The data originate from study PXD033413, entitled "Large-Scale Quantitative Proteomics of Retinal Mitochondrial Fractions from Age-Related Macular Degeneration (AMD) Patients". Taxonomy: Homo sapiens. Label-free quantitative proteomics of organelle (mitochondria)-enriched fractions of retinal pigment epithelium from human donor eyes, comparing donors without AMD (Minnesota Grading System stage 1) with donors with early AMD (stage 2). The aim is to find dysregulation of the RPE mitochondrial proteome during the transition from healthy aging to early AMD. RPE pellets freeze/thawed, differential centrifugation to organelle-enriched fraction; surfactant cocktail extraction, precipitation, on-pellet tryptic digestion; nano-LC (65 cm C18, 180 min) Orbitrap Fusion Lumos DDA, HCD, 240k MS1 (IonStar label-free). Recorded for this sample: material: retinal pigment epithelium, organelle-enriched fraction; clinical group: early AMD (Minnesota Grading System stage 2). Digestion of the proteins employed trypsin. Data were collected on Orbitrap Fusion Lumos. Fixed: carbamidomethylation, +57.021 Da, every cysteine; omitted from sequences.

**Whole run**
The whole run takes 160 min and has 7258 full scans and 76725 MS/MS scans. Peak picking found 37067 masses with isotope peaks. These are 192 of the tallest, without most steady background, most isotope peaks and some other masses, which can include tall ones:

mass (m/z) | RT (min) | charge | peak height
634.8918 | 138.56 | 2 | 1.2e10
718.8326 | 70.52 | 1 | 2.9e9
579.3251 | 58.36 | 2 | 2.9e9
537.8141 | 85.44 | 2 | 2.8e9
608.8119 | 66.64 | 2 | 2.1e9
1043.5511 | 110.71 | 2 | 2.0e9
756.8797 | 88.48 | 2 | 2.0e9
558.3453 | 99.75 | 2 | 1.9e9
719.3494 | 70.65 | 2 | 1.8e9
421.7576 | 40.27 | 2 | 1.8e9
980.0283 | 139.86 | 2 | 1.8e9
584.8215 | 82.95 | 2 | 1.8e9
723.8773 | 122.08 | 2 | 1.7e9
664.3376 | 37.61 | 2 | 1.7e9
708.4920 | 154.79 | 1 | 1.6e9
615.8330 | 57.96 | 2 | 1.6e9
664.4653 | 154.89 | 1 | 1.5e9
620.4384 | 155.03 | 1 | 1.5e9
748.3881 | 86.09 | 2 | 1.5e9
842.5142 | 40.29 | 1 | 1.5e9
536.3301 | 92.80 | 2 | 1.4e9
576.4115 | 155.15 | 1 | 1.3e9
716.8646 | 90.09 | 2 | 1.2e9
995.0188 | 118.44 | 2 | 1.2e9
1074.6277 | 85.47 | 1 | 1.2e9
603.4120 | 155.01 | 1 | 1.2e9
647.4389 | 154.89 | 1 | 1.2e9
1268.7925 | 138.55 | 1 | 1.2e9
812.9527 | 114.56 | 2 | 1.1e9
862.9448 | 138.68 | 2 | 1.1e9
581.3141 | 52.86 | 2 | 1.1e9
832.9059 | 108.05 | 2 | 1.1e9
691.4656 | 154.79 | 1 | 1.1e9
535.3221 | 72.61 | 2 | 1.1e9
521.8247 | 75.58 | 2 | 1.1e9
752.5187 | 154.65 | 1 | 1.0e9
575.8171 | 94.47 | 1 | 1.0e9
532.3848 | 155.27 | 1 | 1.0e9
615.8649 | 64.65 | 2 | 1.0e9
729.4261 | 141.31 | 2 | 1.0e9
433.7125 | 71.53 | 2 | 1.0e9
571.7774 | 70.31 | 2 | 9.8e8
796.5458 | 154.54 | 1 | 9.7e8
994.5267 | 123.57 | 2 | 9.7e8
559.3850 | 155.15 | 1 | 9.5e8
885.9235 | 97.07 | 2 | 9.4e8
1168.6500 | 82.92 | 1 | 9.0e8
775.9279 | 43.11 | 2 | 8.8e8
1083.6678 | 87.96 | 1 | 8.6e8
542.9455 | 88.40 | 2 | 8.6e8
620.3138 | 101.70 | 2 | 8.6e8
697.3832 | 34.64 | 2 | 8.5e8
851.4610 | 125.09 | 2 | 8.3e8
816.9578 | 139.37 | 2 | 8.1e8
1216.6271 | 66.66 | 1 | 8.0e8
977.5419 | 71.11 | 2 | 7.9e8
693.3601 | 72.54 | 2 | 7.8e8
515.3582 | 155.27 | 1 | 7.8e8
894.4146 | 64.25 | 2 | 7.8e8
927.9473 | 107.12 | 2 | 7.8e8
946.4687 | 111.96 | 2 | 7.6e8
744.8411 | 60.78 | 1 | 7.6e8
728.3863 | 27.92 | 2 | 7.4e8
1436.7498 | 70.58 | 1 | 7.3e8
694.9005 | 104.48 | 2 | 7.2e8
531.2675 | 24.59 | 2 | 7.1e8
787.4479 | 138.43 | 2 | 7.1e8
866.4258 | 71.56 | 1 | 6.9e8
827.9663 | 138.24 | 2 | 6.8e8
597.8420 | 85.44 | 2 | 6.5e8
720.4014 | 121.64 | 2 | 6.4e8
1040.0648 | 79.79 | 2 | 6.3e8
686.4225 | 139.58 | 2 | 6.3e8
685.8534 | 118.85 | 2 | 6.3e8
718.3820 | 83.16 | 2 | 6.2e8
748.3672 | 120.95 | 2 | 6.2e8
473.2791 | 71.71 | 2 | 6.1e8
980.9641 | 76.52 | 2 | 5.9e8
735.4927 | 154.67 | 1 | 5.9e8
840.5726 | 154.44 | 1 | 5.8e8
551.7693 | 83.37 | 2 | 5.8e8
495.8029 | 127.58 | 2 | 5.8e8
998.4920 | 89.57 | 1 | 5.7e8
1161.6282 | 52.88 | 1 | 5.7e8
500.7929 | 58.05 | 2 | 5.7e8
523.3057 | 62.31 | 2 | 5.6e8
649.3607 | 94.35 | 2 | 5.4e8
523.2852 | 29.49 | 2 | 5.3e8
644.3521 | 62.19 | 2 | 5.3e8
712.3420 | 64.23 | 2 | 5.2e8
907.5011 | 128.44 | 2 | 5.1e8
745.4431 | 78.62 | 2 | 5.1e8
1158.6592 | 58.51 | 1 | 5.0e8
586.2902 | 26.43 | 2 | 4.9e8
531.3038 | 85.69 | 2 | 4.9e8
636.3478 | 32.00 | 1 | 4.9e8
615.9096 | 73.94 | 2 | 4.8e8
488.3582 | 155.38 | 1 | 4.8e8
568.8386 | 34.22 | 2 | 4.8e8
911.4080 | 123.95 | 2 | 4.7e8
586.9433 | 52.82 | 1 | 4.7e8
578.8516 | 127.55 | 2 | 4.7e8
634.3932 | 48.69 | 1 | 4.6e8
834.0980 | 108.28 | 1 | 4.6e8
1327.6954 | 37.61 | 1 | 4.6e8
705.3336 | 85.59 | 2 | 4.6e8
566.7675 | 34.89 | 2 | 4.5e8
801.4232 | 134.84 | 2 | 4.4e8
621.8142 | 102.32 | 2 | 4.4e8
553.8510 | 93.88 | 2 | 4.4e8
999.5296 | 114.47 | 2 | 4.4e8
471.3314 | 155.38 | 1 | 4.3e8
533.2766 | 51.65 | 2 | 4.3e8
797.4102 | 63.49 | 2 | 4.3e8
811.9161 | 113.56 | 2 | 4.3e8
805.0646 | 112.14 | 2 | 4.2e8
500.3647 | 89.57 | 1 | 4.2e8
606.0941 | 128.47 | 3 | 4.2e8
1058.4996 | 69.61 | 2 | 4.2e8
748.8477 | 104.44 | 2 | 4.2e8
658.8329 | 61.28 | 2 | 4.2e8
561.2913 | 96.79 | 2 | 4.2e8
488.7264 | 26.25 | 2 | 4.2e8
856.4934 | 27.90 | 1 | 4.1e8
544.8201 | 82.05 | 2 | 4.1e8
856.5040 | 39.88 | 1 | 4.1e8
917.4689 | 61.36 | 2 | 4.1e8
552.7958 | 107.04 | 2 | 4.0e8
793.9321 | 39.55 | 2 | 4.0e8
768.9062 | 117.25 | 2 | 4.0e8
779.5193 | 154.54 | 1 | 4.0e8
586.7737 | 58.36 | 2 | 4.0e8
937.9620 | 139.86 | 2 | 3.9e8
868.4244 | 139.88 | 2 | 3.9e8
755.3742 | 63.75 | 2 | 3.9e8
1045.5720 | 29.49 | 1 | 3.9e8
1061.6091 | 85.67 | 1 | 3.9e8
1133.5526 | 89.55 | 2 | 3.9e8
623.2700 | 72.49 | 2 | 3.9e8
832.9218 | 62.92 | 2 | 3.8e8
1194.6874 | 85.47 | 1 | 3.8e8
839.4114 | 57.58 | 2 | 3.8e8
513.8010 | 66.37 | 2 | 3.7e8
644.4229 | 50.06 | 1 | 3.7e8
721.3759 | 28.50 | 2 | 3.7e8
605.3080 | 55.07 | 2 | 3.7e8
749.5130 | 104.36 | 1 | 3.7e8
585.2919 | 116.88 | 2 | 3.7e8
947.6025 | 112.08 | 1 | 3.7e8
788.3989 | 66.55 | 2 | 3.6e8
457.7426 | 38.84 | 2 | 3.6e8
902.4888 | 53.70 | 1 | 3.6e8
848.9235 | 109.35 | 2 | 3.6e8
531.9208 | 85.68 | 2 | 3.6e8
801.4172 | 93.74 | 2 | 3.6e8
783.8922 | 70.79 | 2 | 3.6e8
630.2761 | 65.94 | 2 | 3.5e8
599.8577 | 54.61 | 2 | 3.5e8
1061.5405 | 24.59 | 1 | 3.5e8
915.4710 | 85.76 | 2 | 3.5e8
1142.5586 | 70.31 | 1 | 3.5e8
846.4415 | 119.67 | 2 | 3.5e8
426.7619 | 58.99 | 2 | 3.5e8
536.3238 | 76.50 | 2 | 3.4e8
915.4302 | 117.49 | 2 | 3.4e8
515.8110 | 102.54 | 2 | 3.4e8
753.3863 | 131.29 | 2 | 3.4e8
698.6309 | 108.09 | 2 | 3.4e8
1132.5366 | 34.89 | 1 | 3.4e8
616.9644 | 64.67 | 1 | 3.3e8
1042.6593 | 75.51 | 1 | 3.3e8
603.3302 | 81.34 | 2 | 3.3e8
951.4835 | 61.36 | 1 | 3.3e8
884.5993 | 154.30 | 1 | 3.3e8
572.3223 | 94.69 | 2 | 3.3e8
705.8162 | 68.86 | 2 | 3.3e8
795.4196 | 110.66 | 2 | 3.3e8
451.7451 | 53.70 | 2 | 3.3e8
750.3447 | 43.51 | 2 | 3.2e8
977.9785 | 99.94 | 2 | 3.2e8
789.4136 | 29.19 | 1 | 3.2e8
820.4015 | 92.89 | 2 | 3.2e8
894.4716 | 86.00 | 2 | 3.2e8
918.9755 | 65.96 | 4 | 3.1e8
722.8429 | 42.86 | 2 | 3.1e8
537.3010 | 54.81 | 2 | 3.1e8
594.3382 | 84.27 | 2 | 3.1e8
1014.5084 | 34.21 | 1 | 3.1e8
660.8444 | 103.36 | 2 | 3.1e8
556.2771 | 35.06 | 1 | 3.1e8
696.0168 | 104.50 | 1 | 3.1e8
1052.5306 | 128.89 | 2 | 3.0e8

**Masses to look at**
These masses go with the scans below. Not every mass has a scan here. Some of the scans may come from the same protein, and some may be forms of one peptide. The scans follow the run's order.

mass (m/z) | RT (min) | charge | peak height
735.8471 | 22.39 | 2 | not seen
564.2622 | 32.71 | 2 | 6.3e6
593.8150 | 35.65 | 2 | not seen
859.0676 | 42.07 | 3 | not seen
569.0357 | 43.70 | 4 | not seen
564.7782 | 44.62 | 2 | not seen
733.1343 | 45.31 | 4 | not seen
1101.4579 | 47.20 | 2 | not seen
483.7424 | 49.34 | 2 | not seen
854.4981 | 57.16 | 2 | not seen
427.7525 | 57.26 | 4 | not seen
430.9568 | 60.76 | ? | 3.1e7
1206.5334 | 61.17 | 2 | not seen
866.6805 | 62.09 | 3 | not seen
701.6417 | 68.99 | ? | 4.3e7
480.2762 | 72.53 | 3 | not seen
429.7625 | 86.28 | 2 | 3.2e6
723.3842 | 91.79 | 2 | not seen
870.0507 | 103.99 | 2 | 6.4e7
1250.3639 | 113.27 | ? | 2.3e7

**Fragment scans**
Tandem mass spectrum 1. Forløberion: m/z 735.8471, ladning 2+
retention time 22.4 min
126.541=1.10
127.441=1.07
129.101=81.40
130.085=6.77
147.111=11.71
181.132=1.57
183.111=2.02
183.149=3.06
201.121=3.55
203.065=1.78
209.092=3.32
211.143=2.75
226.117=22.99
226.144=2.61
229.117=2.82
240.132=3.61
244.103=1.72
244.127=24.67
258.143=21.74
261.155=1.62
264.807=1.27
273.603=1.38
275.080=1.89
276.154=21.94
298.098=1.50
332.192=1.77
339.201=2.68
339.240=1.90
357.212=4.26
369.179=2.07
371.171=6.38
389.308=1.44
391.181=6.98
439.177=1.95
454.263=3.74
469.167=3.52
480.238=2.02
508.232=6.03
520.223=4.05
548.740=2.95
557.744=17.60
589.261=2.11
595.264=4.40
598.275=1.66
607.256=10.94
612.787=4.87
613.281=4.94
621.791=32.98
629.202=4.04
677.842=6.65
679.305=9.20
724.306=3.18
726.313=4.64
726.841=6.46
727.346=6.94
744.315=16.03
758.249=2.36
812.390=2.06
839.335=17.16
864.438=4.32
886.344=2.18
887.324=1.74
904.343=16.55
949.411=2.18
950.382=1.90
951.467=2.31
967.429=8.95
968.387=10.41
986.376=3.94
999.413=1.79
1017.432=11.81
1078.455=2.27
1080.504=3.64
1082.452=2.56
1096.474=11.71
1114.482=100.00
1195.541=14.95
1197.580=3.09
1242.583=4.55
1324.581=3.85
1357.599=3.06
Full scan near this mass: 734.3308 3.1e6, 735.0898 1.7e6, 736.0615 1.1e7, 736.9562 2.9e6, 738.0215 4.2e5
Annotation: 147.111 -> y1 +K, 276.154 -> y2 +E, 391.181 -> y3 +D, 520.223 -> y4 +E, 607.256 -> y5 +S, 744.315 -> y6 +H, 904.343 -> y7 +C, 1017.432 -> y8 +L, 1114.482 -> y9 +P, 557.744 -> y9²⁺, 1242.583 -> y10 +K, 621.791 -> y10²⁺, 1357.599 -> y11 +D, 679.305 -> y11²⁺, 229.117 -> b2 +ID, 357.212 -> b3 +K, 454.263 -> b4 +P, 864.438 -> b7 +LCH, 951.467 -> b8 +S, 1080.504 -> b9 +E, 1195.541 -> b10 +D, 598.275 -> b10²⁺, 1324.581 -> b11 +E, 129.101 -> y1-H2O, 130.085 -> y1-NH3, 258.143 -> y2-H2O, 886.344 -> y7-H2O, 887.324 -> y7-NH3, 999.413 -> y8-H2O, 1096.474 -> y9-H2O, 548.740 -> y9-H2O²⁺, 612.787 -> y10-H2O²⁺, 613.281 -> y10-NH3²⁺, 339.201 -> b3-H2O, 589.261 -> b10-H2O²⁺, 201.121 -> a2, 726.841 -> prec-H2O²⁺, 183.149 -> internal PL-CO, 211.143 -> internal PL, 244.127 -> internal DK, 298.098 -> internal CH, 339.240 -> internal KPL, 371.171 -> internal PLC, 469.167 -> internal HSED, 508.232 -> internal PLCH, 595.264 -> internal PLCHS, 724.306 -> internal PLCHSE, 727.346 -> prec-H2O²⁺ isotope
Candidates:
  IDKPLCHSEDEK - 99%

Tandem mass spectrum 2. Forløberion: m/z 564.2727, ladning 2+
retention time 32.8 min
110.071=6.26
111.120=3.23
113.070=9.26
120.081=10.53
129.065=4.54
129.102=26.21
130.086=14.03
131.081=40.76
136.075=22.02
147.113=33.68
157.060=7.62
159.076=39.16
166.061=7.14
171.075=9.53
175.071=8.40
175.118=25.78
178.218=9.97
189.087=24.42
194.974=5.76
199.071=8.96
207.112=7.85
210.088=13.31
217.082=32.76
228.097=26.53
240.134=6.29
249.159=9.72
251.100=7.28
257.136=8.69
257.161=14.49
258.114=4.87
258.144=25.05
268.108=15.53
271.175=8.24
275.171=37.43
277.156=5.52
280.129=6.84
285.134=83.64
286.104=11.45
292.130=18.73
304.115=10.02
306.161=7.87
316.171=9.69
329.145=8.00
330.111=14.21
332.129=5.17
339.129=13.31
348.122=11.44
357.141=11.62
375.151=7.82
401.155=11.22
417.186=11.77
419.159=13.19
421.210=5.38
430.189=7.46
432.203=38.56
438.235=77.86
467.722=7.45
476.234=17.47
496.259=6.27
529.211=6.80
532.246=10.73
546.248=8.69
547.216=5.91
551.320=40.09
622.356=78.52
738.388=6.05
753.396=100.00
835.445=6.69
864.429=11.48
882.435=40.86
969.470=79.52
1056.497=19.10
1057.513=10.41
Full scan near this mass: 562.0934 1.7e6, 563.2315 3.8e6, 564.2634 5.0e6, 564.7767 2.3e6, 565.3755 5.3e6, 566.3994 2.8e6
Annotation: 147.113 -> y1 +K, 275.171 -> y2 +Q, 438.235 -> y3 +Y, 551.320 -> y4 +L, 622.356 -> y5 +A, 753.396 -> y6 +M, 882.435 -> y7 +E, 969.470 -> y8 +S, 1056.497 -> y9 +S, 159.076 -> b2 +AS, 375.151 -> b4 +SE, 129.102 -> y1-H2O, 130.086 -> y1-NH3, 257.161 -> y2-H2O, 258.144 -> y2-NH3, 421.210 -> y3-NH3, 864.429 -> y7-H2O, 476.234 -> y8-H2O²⁺, 228.097 -> b3-H2O, 357.141 -> b4-H2O, 131.081 -> a2, 157.060 -> internal SS-H2O, 175.071 -> internal SS, 189.087 -> internal SE-CO, 199.071 -> internal SE-H2O, 217.082 -> internal SE, 249.159 -> internal LY-CO, 277.156 -> internal LY, 286.104 -> internal SSE-H2O, 292.130 -> internal YQ, 304.115 -> internal SSE, 316.171 -> internal MAL, 330.111 -> internal SEM-H2O, 332.129 -> internal EMA, 348.122 -> internal SEM, 419.159 -> internal SEMA, 136.075 -> imm(Y)
Candidates:
  ASSEMALYQK - 99%

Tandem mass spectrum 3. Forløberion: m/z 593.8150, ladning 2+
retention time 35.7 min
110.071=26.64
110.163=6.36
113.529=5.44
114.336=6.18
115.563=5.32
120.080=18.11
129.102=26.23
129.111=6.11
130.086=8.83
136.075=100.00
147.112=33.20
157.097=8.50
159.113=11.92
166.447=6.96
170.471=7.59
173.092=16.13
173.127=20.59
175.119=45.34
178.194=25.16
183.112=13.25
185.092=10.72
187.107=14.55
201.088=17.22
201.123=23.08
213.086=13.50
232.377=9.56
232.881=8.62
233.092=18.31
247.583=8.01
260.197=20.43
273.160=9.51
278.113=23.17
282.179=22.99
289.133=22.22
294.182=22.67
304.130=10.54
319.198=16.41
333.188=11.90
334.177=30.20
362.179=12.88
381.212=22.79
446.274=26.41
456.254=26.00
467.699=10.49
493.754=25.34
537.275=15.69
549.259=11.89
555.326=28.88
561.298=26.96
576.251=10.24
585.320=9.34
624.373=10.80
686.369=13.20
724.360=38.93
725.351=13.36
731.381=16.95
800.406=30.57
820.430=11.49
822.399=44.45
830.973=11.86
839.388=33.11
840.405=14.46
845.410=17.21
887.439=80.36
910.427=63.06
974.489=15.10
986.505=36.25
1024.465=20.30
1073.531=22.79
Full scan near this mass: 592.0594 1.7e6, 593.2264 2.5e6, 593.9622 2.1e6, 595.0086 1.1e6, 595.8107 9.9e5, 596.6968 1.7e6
Annotation: 147.112 -> y1 +K, 319.198 -> y3 +TA, 456.254 -> y4 +H, 555.326 -> y5 +V, 686.369 -> y6 +M, 800.406 -> y7 +N, 887.439 -> y8 +S, 986.505 -> y9 +V, 493.754 -> y9²⁺, 1073.531 -> y10 +S, 537.275 -> y10²⁺, 201.123 -> b2 +LS, 731.381 -> b7, 129.102 -> y1-H2O, 130.086 -> y1-NH3, 183.112 -> b2-H2O, 282.179 -> b3-H2O, 173.127 -> a2, 110.071 -> imm(H)
Candidates:
  LSVSNMVHTAK - 99%
Further peaks fit a co-eluting peptide: YNADYDLSAR/2 at m/z 594.27, with 175.119 -> y1, 278.113 -> b2, 333.188 -> y3, 446.274 -> y4, 561.298 -> y5, 724.360 -> y6, 839.388 -> y7, 910.427 -> y8, 1024.465 -> y9

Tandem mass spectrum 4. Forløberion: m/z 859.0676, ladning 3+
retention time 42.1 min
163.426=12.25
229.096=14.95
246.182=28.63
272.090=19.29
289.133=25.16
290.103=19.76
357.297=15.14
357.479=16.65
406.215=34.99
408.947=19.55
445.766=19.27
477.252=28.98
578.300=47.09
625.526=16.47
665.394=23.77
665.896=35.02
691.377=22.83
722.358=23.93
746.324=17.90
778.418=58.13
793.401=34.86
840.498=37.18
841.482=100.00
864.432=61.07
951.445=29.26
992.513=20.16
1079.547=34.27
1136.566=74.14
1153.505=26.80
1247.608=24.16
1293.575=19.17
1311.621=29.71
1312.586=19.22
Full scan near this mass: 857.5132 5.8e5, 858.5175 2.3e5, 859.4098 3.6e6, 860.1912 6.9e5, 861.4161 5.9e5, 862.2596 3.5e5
Annotation: 246.182 -> y2 +KV, 406.215 -> y3 +C, 477.252 -> y4 +A, 578.300 -> y5 +T, 691.377 -> y6 +L, 778.418 -> y7 +S, 992.513 -> y9 +DV, 1079.547 -> y10 +S, 1136.566 -> y11 +G, 722.358 -> b7, 864.432 -> b9 +AA, 1153.505 -> b12 +SSD, 1247.608 -> y12-NH3, 289.133 -> b6-NH3²⁺, 1293.575 -> b14-H2O
Candidates:
  KGGSYTQAASSDSAQGSDVSLTACKV - 99%

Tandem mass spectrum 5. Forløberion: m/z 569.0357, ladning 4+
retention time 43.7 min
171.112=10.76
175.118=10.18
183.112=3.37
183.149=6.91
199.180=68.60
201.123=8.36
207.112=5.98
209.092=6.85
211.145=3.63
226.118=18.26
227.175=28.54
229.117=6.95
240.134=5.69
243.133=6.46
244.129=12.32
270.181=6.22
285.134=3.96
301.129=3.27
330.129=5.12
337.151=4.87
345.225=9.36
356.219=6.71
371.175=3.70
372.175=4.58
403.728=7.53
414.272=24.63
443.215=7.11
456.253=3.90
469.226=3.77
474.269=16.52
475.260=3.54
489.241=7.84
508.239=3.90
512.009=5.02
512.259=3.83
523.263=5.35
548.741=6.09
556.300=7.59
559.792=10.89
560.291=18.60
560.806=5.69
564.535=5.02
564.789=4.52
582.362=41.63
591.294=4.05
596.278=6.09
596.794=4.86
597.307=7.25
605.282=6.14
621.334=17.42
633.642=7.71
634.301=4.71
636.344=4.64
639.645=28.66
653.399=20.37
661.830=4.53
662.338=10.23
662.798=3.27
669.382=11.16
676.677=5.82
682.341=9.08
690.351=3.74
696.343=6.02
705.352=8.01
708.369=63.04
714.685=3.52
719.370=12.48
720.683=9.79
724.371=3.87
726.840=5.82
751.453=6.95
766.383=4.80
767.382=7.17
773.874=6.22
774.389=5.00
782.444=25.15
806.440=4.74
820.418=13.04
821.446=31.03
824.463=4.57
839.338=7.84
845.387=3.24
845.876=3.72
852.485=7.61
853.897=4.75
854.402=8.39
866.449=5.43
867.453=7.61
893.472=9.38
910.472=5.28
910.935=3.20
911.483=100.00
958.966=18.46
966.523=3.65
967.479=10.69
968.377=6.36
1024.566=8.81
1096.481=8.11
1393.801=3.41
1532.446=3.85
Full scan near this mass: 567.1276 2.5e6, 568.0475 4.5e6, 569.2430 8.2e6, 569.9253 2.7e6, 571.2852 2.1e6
Annotation: 175.118 -> y1 +R, 345.225 -> y3 +AV, 474.269 -> y4 +E, 621.334 -> y5 +F, 708.369 -> y6 +S, 821.446 -> y7 +L, 597.307 -> y10²⁺ +DEK, 661.830 -> y11²⁺ +E, 705.352 -> y12²⁺ +S, 773.874 -> y13²⁺ +H, 853.897 -> y14²⁺ +C, 958.966 -> y16²⁺ +PL, 639.645 -> y16³⁺, 682.341 -> y17³⁺ +K, 512.009 -> y17⁴⁺, 720.683 -> y18³⁺ +D, 229.117 -> b2 +ID, 662.798 -> b11²⁺, 726.840 -> b12²⁺ +K, 456.253 -> y4-H2O, 690.351 -> y6-H2O, 696.343 -> y12-H2O²⁺, 845.387 -> y14-NH3²⁺, 774.389 -> b13-H2O²⁺, 201.123 -> a2, 564.535 -> prec-H2O⁴⁺, 564.789 -> prec-NH3⁴⁺, 371.175 -> internal PLC, 512.259 -> y17⁴⁺ isotope, 854.402 -> y14²⁺ isotope
Candidates:
  IDKPLCHSEDEKLSFEAVR - 99%
Further peaks fit a co-eluting peptide: MSIHLIHMR/2 at m/z 569.30, with 443.215 -> y3, 556.300 -> y4, 669.382 -> y5, 806.440 -> y6

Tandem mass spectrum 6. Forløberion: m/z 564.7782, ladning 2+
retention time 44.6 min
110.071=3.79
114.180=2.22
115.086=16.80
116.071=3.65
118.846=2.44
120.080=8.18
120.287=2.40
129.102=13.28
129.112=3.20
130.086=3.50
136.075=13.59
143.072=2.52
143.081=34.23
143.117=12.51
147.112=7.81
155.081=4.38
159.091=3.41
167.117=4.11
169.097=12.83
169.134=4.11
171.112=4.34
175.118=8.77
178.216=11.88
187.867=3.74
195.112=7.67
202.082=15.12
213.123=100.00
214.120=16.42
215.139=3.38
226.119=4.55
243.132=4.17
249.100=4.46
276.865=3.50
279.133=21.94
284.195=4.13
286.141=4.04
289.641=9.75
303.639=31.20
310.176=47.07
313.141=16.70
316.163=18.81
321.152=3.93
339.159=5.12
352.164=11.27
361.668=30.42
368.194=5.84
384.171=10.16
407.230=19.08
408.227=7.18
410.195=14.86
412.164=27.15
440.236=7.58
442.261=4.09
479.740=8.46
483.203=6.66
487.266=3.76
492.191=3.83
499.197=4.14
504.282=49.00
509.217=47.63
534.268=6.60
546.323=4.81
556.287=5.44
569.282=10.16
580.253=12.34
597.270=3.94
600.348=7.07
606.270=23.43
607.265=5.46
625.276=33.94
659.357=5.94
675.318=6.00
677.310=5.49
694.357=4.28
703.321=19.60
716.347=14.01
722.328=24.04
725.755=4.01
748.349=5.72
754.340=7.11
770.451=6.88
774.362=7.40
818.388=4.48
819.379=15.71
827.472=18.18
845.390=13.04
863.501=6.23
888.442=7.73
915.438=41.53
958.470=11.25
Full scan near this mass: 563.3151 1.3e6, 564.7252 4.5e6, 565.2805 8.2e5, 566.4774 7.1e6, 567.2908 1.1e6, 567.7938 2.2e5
Annotation: 116.071 -> y1 +P, 213.123 -> y2 +P, 310.176 -> y3 +P, 407.230 -> y4 +P, 504.282 -> y5 +P, 818.388 -> y8 +GPC, 915.438 -> y9 +P, 143.081 -> b2 +AA, 214.120 -> b3 +A, 368.194 -> b5 +PG, 625.276 -> b7 +PC, 722.328 -> b8 +P, 819.379 -> b9 +P, 195.112 -> y2-H2O, 607.265 -> b7-H2O, 115.086 -> a2, 226.119 -> internal APG, 412.164 -> internal PGPC, 509.217 -> internal PGPCP, 606.270 -> internal PGPCPP
Candidates:
  AAAPGPCPPPPP - 99%

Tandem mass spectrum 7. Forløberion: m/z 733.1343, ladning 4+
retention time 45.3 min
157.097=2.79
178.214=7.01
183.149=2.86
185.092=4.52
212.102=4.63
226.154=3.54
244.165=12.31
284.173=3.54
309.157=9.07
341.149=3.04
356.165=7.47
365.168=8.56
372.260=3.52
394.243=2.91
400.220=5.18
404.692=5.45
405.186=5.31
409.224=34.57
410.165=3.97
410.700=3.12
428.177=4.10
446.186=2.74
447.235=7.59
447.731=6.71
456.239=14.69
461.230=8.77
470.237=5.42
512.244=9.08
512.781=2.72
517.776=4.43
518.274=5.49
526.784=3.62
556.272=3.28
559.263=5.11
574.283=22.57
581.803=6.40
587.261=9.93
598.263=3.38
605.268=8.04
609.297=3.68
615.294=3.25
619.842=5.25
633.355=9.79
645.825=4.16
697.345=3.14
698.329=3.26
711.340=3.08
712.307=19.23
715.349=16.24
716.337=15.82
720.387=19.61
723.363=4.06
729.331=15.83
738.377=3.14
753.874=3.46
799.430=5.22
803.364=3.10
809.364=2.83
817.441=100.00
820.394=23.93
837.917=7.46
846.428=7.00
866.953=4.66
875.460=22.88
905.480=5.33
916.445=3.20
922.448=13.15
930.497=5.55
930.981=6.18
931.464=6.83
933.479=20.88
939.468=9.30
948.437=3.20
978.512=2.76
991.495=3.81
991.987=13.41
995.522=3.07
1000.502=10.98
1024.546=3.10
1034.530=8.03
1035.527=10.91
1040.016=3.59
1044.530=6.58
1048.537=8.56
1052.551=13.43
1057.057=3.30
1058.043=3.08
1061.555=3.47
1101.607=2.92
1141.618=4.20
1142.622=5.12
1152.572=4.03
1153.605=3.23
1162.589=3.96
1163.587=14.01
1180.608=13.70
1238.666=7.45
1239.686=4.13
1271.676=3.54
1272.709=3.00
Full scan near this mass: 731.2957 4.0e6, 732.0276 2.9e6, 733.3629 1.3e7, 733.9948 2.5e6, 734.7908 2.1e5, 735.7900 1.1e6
Annotation: 244.165 -> y2 +PK, 372.260 -> y3 +K, 633.355 -> y6 +SSS, 720.387 -> y7 +S, 817.441 -> y8 +P, 409.224 -> y8²⁺, 1141.618 -> y11 +PNI, 1238.666 -> y12 +P, 619.842 -> y12²⁺, 875.460 -> y17²⁺, 615.294 -> b5, 729.331 -> b6 +N, 365.168 -> b6²⁺, 939.468 -> b8 +PL, 470.237 -> b8²⁺, 1052.551 -> b9 +L, 526.784 -> b9²⁺, 1180.608 -> b10 +Q, 846.428 -> b15²⁺, 1000.502 -> b18²⁺ +PPN, 226.154 -> y2-H2O, 799.430 -> y8-H2O, 400.220 -> y8-H2O²⁺, 866.953 -> y17-NH3²⁺, 930.981 -> y18-NH3²⁺, 212.102 -> b2-H2O, 598.263 -> b5-NH3, 712.307 -> b6-NH3, 356.165 -> b6-H2O²⁺, 809.364 -> b7-NH3, 404.692 -> b7-H2O²⁺, 405.186 -> b7-NH3²⁺, 922.448 -> b8-NH3, 461.230 -> b8-H2O²⁺, 1035.527 -> b9-NH3, 517.776 -> b9-H2O²⁺, 1162.589 -> b10-H2O, 1163.587 -> b10-NH3, 581.803 -> b10-H2O²⁺, 837.917 -> b15-NH3²⁺, 991.495 -> b18-H2O²⁺, 991.987 -> b18-NH3²⁺, 1048.537 -> b19-NH3²⁺, 157.097 -> internal PS-CO, 185.092 -> internal PS, 309.157 -> internal NPP, 446.186 -> internal PSSSS, 512.244 -> internal PGKDN, 574.283 -> internal PSSSSK, 609.297 -> internal PGKDNP, 518.274 -> b9-H2O²⁺ isotope, 1142.622 -> y11 isotope
Candidates:
  QTFTHNPLLQPGKDNPPNIPSSSSKPK - 99%

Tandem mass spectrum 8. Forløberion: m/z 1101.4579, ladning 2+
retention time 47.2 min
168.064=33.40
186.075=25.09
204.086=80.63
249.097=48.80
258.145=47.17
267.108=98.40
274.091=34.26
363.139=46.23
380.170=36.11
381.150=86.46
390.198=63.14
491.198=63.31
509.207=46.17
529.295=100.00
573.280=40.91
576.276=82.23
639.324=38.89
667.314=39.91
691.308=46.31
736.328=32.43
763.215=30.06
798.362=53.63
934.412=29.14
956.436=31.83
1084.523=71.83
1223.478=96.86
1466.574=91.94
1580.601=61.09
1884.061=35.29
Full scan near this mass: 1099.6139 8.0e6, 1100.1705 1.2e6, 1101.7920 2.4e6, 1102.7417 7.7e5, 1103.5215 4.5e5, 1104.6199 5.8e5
Annotation: 390.198 -> y3 +NEK, 576.276 -> y4 +W, 691.308 -> y5 +D, 1223.478 -> y10, 1466.574 -> y12 +GW, 267.108 -> b2 +EH, 381.150 -> b3 +N, 509.207 -> b4 +Q, 736.328 -> b6 +LN, 258.145 -> y2-H2O, 249.097 -> b2-H2O, 363.139 -> b3-H2O, 491.198 -> b4-H2O
Candidates:
  EHNQLNGWSSDENDWNEK - 99%

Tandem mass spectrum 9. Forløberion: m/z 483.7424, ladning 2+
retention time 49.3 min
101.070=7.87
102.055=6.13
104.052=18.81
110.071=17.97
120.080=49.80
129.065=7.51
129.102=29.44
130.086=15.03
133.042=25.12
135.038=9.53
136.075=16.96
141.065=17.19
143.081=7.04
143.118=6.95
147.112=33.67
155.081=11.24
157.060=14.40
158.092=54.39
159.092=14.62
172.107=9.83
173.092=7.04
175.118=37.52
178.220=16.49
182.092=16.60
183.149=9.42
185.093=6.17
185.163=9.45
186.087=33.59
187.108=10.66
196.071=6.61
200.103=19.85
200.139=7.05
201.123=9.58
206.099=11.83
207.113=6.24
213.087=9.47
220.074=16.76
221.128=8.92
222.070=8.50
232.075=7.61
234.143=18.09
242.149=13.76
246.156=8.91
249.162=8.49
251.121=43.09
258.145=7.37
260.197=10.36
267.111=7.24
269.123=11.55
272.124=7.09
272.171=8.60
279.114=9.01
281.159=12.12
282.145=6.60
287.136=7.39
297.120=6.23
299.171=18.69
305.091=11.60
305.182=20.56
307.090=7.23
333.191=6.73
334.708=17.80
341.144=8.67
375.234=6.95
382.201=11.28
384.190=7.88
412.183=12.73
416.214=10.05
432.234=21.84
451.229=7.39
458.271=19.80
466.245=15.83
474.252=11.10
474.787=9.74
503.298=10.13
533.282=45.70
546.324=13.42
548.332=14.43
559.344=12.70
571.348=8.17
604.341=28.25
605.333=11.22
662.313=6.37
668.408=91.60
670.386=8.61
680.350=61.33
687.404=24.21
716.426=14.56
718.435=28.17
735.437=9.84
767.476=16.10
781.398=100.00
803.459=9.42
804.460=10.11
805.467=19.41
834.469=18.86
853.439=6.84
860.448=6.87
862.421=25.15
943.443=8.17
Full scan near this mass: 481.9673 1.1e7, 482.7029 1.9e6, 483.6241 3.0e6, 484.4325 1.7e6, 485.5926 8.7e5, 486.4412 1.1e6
Annotation: 175.118 -> y1 +R, 246.156 -> y2 +A, 432.234 -> y3 +W, 533.282 -> y4 +T, 680.350 -> y5 +F, 781.398 -> y6 +T, 186.087 -> b2 +NA, 287.136 -> b3 +T, 382.201 -> y6-H2O²⁺, 269.123 -> b3-H2O, 158.092 -> a2, 120.080 -> imm(F), 159.092 -> imm(W)
Candidates:
  NATFTWAR - 99%
Further peaks fit a co-eluting peptide: QAVPISVPR/2 at m/z 483.79, with 200.103 -> b2, 272.171 -> y2, 299.171 -> b3, 458.271 -> y4, 668.408 -> y6, 767.476 -> y7

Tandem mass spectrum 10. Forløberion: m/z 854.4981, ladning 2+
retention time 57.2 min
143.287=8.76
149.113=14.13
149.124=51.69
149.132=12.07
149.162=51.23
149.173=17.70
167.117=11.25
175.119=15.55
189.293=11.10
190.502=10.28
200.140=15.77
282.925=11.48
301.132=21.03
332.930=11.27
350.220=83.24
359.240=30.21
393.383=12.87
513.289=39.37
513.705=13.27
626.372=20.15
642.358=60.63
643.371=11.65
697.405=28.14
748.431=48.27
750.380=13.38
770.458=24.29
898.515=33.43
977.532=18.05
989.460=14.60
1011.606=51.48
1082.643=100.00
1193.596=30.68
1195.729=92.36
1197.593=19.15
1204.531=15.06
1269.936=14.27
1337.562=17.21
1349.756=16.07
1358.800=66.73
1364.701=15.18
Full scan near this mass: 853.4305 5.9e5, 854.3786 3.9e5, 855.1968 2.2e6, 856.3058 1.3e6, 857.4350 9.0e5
Annotation: 175.119 -> y1 +R, 359.240 -> y3 +LA, 642.358 -> y6 +PAD, 770.458 -> y7 +K, 898.515 -> y8 +Q, 1011.606 -> y9 +I, 1082.643 -> y10 +A, 1195.729 -> y11 +L, 1358.800 -> y12 +Y, 748.431 -> y13²⁺ +H, 350.220 -> b3 +VLH, 513.289 -> b4 +Y, 626.372 -> b5 +L, 697.405 -> b6 +A, 1349.756 -> b12, 301.132 -> internal HY
Candidates:
  VLHYLAIQKPADLAR - 99%

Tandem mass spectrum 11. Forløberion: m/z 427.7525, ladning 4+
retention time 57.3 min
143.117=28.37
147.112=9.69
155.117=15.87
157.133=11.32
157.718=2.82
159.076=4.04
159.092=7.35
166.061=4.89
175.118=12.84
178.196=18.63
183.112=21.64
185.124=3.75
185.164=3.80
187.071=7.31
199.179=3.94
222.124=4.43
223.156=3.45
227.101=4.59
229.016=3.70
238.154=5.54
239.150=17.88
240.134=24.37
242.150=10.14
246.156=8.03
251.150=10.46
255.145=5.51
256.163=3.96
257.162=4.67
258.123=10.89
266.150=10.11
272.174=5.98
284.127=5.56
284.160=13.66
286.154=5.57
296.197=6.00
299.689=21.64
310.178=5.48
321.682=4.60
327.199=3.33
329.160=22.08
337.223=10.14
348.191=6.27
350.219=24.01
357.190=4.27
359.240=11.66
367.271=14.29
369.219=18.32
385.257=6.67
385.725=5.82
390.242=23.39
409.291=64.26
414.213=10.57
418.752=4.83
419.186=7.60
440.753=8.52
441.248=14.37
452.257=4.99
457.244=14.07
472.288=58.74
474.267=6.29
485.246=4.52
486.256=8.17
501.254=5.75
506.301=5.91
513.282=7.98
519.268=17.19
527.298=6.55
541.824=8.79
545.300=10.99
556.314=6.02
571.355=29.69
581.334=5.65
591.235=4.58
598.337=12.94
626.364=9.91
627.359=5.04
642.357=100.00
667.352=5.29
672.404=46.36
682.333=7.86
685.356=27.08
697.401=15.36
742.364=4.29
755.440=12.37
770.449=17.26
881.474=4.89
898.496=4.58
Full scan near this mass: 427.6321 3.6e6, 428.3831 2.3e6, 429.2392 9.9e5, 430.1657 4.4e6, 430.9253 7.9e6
Same neutral mass as scan 10, in a different charge state and at about the same time. The peaks in common include that scan's b3, b4, b5, b6, y1, y3, y6 and y7.
Annotation: 175.118 -> y1 +R, 246.156 -> y2 +A, 359.240 -> y3 +L, 474.267 -> y4 +D, 545.300 -> y5 +A, 642.357 -> y6 +P, 321.682 -> y6²⁺, 770.449 -> y7 +K, 385.725 -> y7²⁺, 506.301 -> y9²⁺ +IQ, 541.824 -> y10²⁺ +A, 350.219 -> b3 +VLH, 513.282 -> b4 +Y, 626.364 -> b5 +L, 697.401 -> b6 +A, 457.244 -> y4-NH3, 527.298 -> y5-H2O, 881.474 -> y8-NH3, 440.753 -> y8-H2O²⁺, 441.248 -> y8-NH3²⁺, 185.164 -> a2, 348.191 -> internal YLA, 414.213 -> internal LHY
Candidates:
  VLHYLAIQKPADLAR - 99%

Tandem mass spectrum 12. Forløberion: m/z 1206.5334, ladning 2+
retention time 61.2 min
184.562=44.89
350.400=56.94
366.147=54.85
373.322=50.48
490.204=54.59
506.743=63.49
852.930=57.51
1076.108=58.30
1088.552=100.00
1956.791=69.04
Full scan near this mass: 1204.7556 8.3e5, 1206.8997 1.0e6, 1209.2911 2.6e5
Annotation: 1956.791 -> y16
Candidates:
  VEVKPYVLDDQMCDECQGAR - 60%

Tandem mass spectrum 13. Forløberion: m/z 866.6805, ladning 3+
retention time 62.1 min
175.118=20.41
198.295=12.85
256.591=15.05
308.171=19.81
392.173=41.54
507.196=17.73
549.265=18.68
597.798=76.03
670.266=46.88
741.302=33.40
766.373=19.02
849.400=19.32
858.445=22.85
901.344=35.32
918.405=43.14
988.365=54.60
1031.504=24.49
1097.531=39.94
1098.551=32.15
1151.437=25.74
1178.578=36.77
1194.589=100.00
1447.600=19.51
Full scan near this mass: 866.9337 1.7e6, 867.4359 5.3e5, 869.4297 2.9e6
Annotation: 175.118 -> y1 +R, 392.173 -> y3 +GC, 507.196 -> y4 +D, 670.266 -> y5 +Y, 741.302 -> y6 +A, 901.344 -> y7 +C, 988.365 -> y8 +S, 1151.437 -> y9 +Y, 918.405 -> b8, 1031.504 -> b9 +I, 1447.600 -> b13
Candidates:
  FLNHEGYGIGDDEYSCAYDGCR - 90%

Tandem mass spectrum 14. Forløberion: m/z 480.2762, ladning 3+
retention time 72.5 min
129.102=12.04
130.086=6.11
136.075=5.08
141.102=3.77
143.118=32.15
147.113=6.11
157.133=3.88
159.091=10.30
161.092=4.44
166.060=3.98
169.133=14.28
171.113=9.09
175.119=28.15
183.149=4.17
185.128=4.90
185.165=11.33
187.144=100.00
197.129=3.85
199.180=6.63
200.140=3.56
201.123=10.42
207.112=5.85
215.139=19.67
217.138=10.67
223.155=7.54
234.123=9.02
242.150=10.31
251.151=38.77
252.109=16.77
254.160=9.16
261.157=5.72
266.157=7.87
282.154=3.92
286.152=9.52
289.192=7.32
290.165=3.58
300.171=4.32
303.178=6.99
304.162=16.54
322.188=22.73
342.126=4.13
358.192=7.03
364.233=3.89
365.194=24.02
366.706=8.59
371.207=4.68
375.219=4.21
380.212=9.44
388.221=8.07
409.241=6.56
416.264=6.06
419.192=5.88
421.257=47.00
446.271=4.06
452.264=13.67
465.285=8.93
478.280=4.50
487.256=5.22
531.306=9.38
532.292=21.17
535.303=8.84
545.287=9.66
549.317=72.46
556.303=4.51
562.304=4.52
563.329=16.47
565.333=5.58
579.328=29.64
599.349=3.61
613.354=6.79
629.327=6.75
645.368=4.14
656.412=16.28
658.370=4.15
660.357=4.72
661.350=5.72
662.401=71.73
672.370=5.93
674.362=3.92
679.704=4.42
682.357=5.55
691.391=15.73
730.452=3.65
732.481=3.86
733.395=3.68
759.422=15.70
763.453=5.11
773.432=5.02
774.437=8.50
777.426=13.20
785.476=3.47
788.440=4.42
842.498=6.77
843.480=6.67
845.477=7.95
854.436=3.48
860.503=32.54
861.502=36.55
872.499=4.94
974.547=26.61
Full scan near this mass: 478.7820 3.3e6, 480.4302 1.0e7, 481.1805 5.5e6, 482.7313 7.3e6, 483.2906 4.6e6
Annotation: 147.113 -> y1 +K, 171.113 -> y3²⁺ +PP, 478.280 -> y4 +H, 579.328 -> y5 +T, 290.165 -> y5²⁺, 691.391 -> y12²⁺, 860.503 -> b8, 130.086 -> y1-NH3, 562.304 -> y5-NH3, 842.498 -> b8-H2O, 843.480 -> b8-NH3, 129.102 -> a2
Candidates:
  GVSRVTLFTHPPK - 90%

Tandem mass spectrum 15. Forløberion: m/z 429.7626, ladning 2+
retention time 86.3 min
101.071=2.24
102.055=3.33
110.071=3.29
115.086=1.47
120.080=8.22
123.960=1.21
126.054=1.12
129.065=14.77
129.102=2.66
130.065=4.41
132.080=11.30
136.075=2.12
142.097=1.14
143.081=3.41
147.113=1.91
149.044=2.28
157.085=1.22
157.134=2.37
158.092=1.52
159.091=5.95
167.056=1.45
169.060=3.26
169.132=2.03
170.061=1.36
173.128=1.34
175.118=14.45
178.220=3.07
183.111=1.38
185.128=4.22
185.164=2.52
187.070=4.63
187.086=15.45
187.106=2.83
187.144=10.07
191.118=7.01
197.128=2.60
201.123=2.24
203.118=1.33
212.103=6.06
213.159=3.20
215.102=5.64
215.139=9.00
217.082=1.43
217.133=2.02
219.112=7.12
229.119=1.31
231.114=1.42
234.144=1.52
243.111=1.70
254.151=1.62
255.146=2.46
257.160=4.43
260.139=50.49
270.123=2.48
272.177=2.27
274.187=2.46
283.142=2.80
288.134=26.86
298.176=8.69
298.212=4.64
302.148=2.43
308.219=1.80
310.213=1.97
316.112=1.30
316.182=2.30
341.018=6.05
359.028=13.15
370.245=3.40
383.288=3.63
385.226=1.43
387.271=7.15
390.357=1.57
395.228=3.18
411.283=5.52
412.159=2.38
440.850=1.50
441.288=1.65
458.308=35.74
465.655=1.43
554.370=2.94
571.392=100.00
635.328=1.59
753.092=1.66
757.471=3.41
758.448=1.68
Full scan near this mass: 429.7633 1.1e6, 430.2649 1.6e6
Annotation: 175.118 -> y1 +R, 274.187 -> y2 +V, 387.271 -> y3 +L, 458.308 -> y4 +A, 571.392 -> y5 +L, 757.471 -> y6 +W, 288.134 -> b2 +TW, 158.092 -> y1-NH3, 257.160 -> y2-NH3, 370.245 -> y3-NH3, 554.370 -> y5-NH3, 270.123 -> b2-H2O, 260.139 -> a2, 157.134 -> internal LA-CO, 185.128 -> internal LA, 185.164 -> internal LV-CO, 213.159 -> internal LV, 298.212 -> internal LAL, 159.091 -> imm(W)
Candidates:
  TWLALVR - 99%

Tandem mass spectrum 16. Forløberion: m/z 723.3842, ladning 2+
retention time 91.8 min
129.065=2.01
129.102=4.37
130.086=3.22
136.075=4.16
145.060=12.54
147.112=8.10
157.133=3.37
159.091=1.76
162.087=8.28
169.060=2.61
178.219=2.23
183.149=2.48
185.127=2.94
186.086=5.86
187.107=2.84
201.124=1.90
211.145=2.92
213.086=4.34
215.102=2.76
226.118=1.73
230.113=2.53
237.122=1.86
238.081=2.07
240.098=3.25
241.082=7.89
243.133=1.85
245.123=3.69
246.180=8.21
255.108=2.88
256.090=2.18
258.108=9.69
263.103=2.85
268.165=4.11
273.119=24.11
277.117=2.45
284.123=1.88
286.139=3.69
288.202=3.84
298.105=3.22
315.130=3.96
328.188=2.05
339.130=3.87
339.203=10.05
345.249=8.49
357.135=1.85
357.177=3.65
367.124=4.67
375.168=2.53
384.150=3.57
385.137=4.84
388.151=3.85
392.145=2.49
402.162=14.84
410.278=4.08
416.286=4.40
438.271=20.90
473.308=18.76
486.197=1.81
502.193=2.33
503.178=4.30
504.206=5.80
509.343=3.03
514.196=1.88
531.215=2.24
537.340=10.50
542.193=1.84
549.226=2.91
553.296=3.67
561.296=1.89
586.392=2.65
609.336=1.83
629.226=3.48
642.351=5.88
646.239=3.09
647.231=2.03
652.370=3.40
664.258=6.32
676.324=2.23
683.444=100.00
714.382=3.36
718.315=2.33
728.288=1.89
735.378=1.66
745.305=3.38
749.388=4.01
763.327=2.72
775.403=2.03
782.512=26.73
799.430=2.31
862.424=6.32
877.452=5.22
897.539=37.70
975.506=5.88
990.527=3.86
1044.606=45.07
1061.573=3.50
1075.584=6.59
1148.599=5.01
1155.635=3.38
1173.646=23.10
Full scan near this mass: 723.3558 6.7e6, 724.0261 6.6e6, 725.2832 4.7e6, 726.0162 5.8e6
Annotation: no ion series assigned
Candidates: no peptide assigned

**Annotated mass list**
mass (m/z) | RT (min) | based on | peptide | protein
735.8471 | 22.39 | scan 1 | IDKPLCHSEDEK | STIM1
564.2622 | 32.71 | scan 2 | ASSEMALYQK | OXA1L
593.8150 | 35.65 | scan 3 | LSVSNMVHTAK | RAB3GAP1
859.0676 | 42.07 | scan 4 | KGGSYTQAASSDSAQGSDVSLTACKV | HLA-A
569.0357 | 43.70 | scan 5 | IDKPLCHSEDEKLSFEAVR | STIM1
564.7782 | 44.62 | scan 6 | AAAPGPCPPPPP | GPNMB
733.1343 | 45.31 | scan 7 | QTFTHNPLLQPGKDNPPNIPSSSSKPK | OXA1L
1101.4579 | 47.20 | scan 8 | EHNQLNGWSSDENDWNEK | GPNMB
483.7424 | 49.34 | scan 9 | NATFTWAR | ABCC1
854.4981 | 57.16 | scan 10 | VLHYLAIQKPADLAR | RAB3GAP1
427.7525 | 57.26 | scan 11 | VLHYLAIQKPADLAR | RAB3GAP1
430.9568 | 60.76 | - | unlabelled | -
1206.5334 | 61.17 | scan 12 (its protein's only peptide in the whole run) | VEVKPYVLDDQMCDECQGAR (uncertain) | CPEB2, if the peptide is right (rests on one peptide)
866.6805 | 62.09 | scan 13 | FLNHEGYGIGDDEYSCAYDGCR | RSPRY1
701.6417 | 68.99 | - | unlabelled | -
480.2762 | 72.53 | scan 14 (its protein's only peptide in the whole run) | GVSRVTLFTHPPK | FAM83F (rests on one peptide)
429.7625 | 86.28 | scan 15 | TWLALVR | CPT1C
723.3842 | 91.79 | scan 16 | unlabelled | -
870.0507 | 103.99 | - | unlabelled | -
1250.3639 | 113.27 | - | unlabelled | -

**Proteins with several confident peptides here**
- Scans 1 and 5: 2 peptides of Stromal interaction molecule 1 (STIM1, Q13586). These scans cover residues 51-69 of its 685 residues.
- Scans 2 and 7: 2 peptides of Mitochondrial inner membrane protein OXA1L (OXA1L, Q15070). These scans cover residues 198-207 and 399-425 of its 435 residues.
- Scans 3, 10 and 11: 2 peptides of Rab3 GTPase-activating protein catalytic subunit (RAB3GAP1, Q15042). These scans cover residues 378-388 and 764-778 of its 981 residues.
- Scans 6 and 8: 2 peptides of Transmembrane glycoprotein NMB (GPNMB, Q14956). These scans cover residues 40-57 and 317-328 of its 572 residues.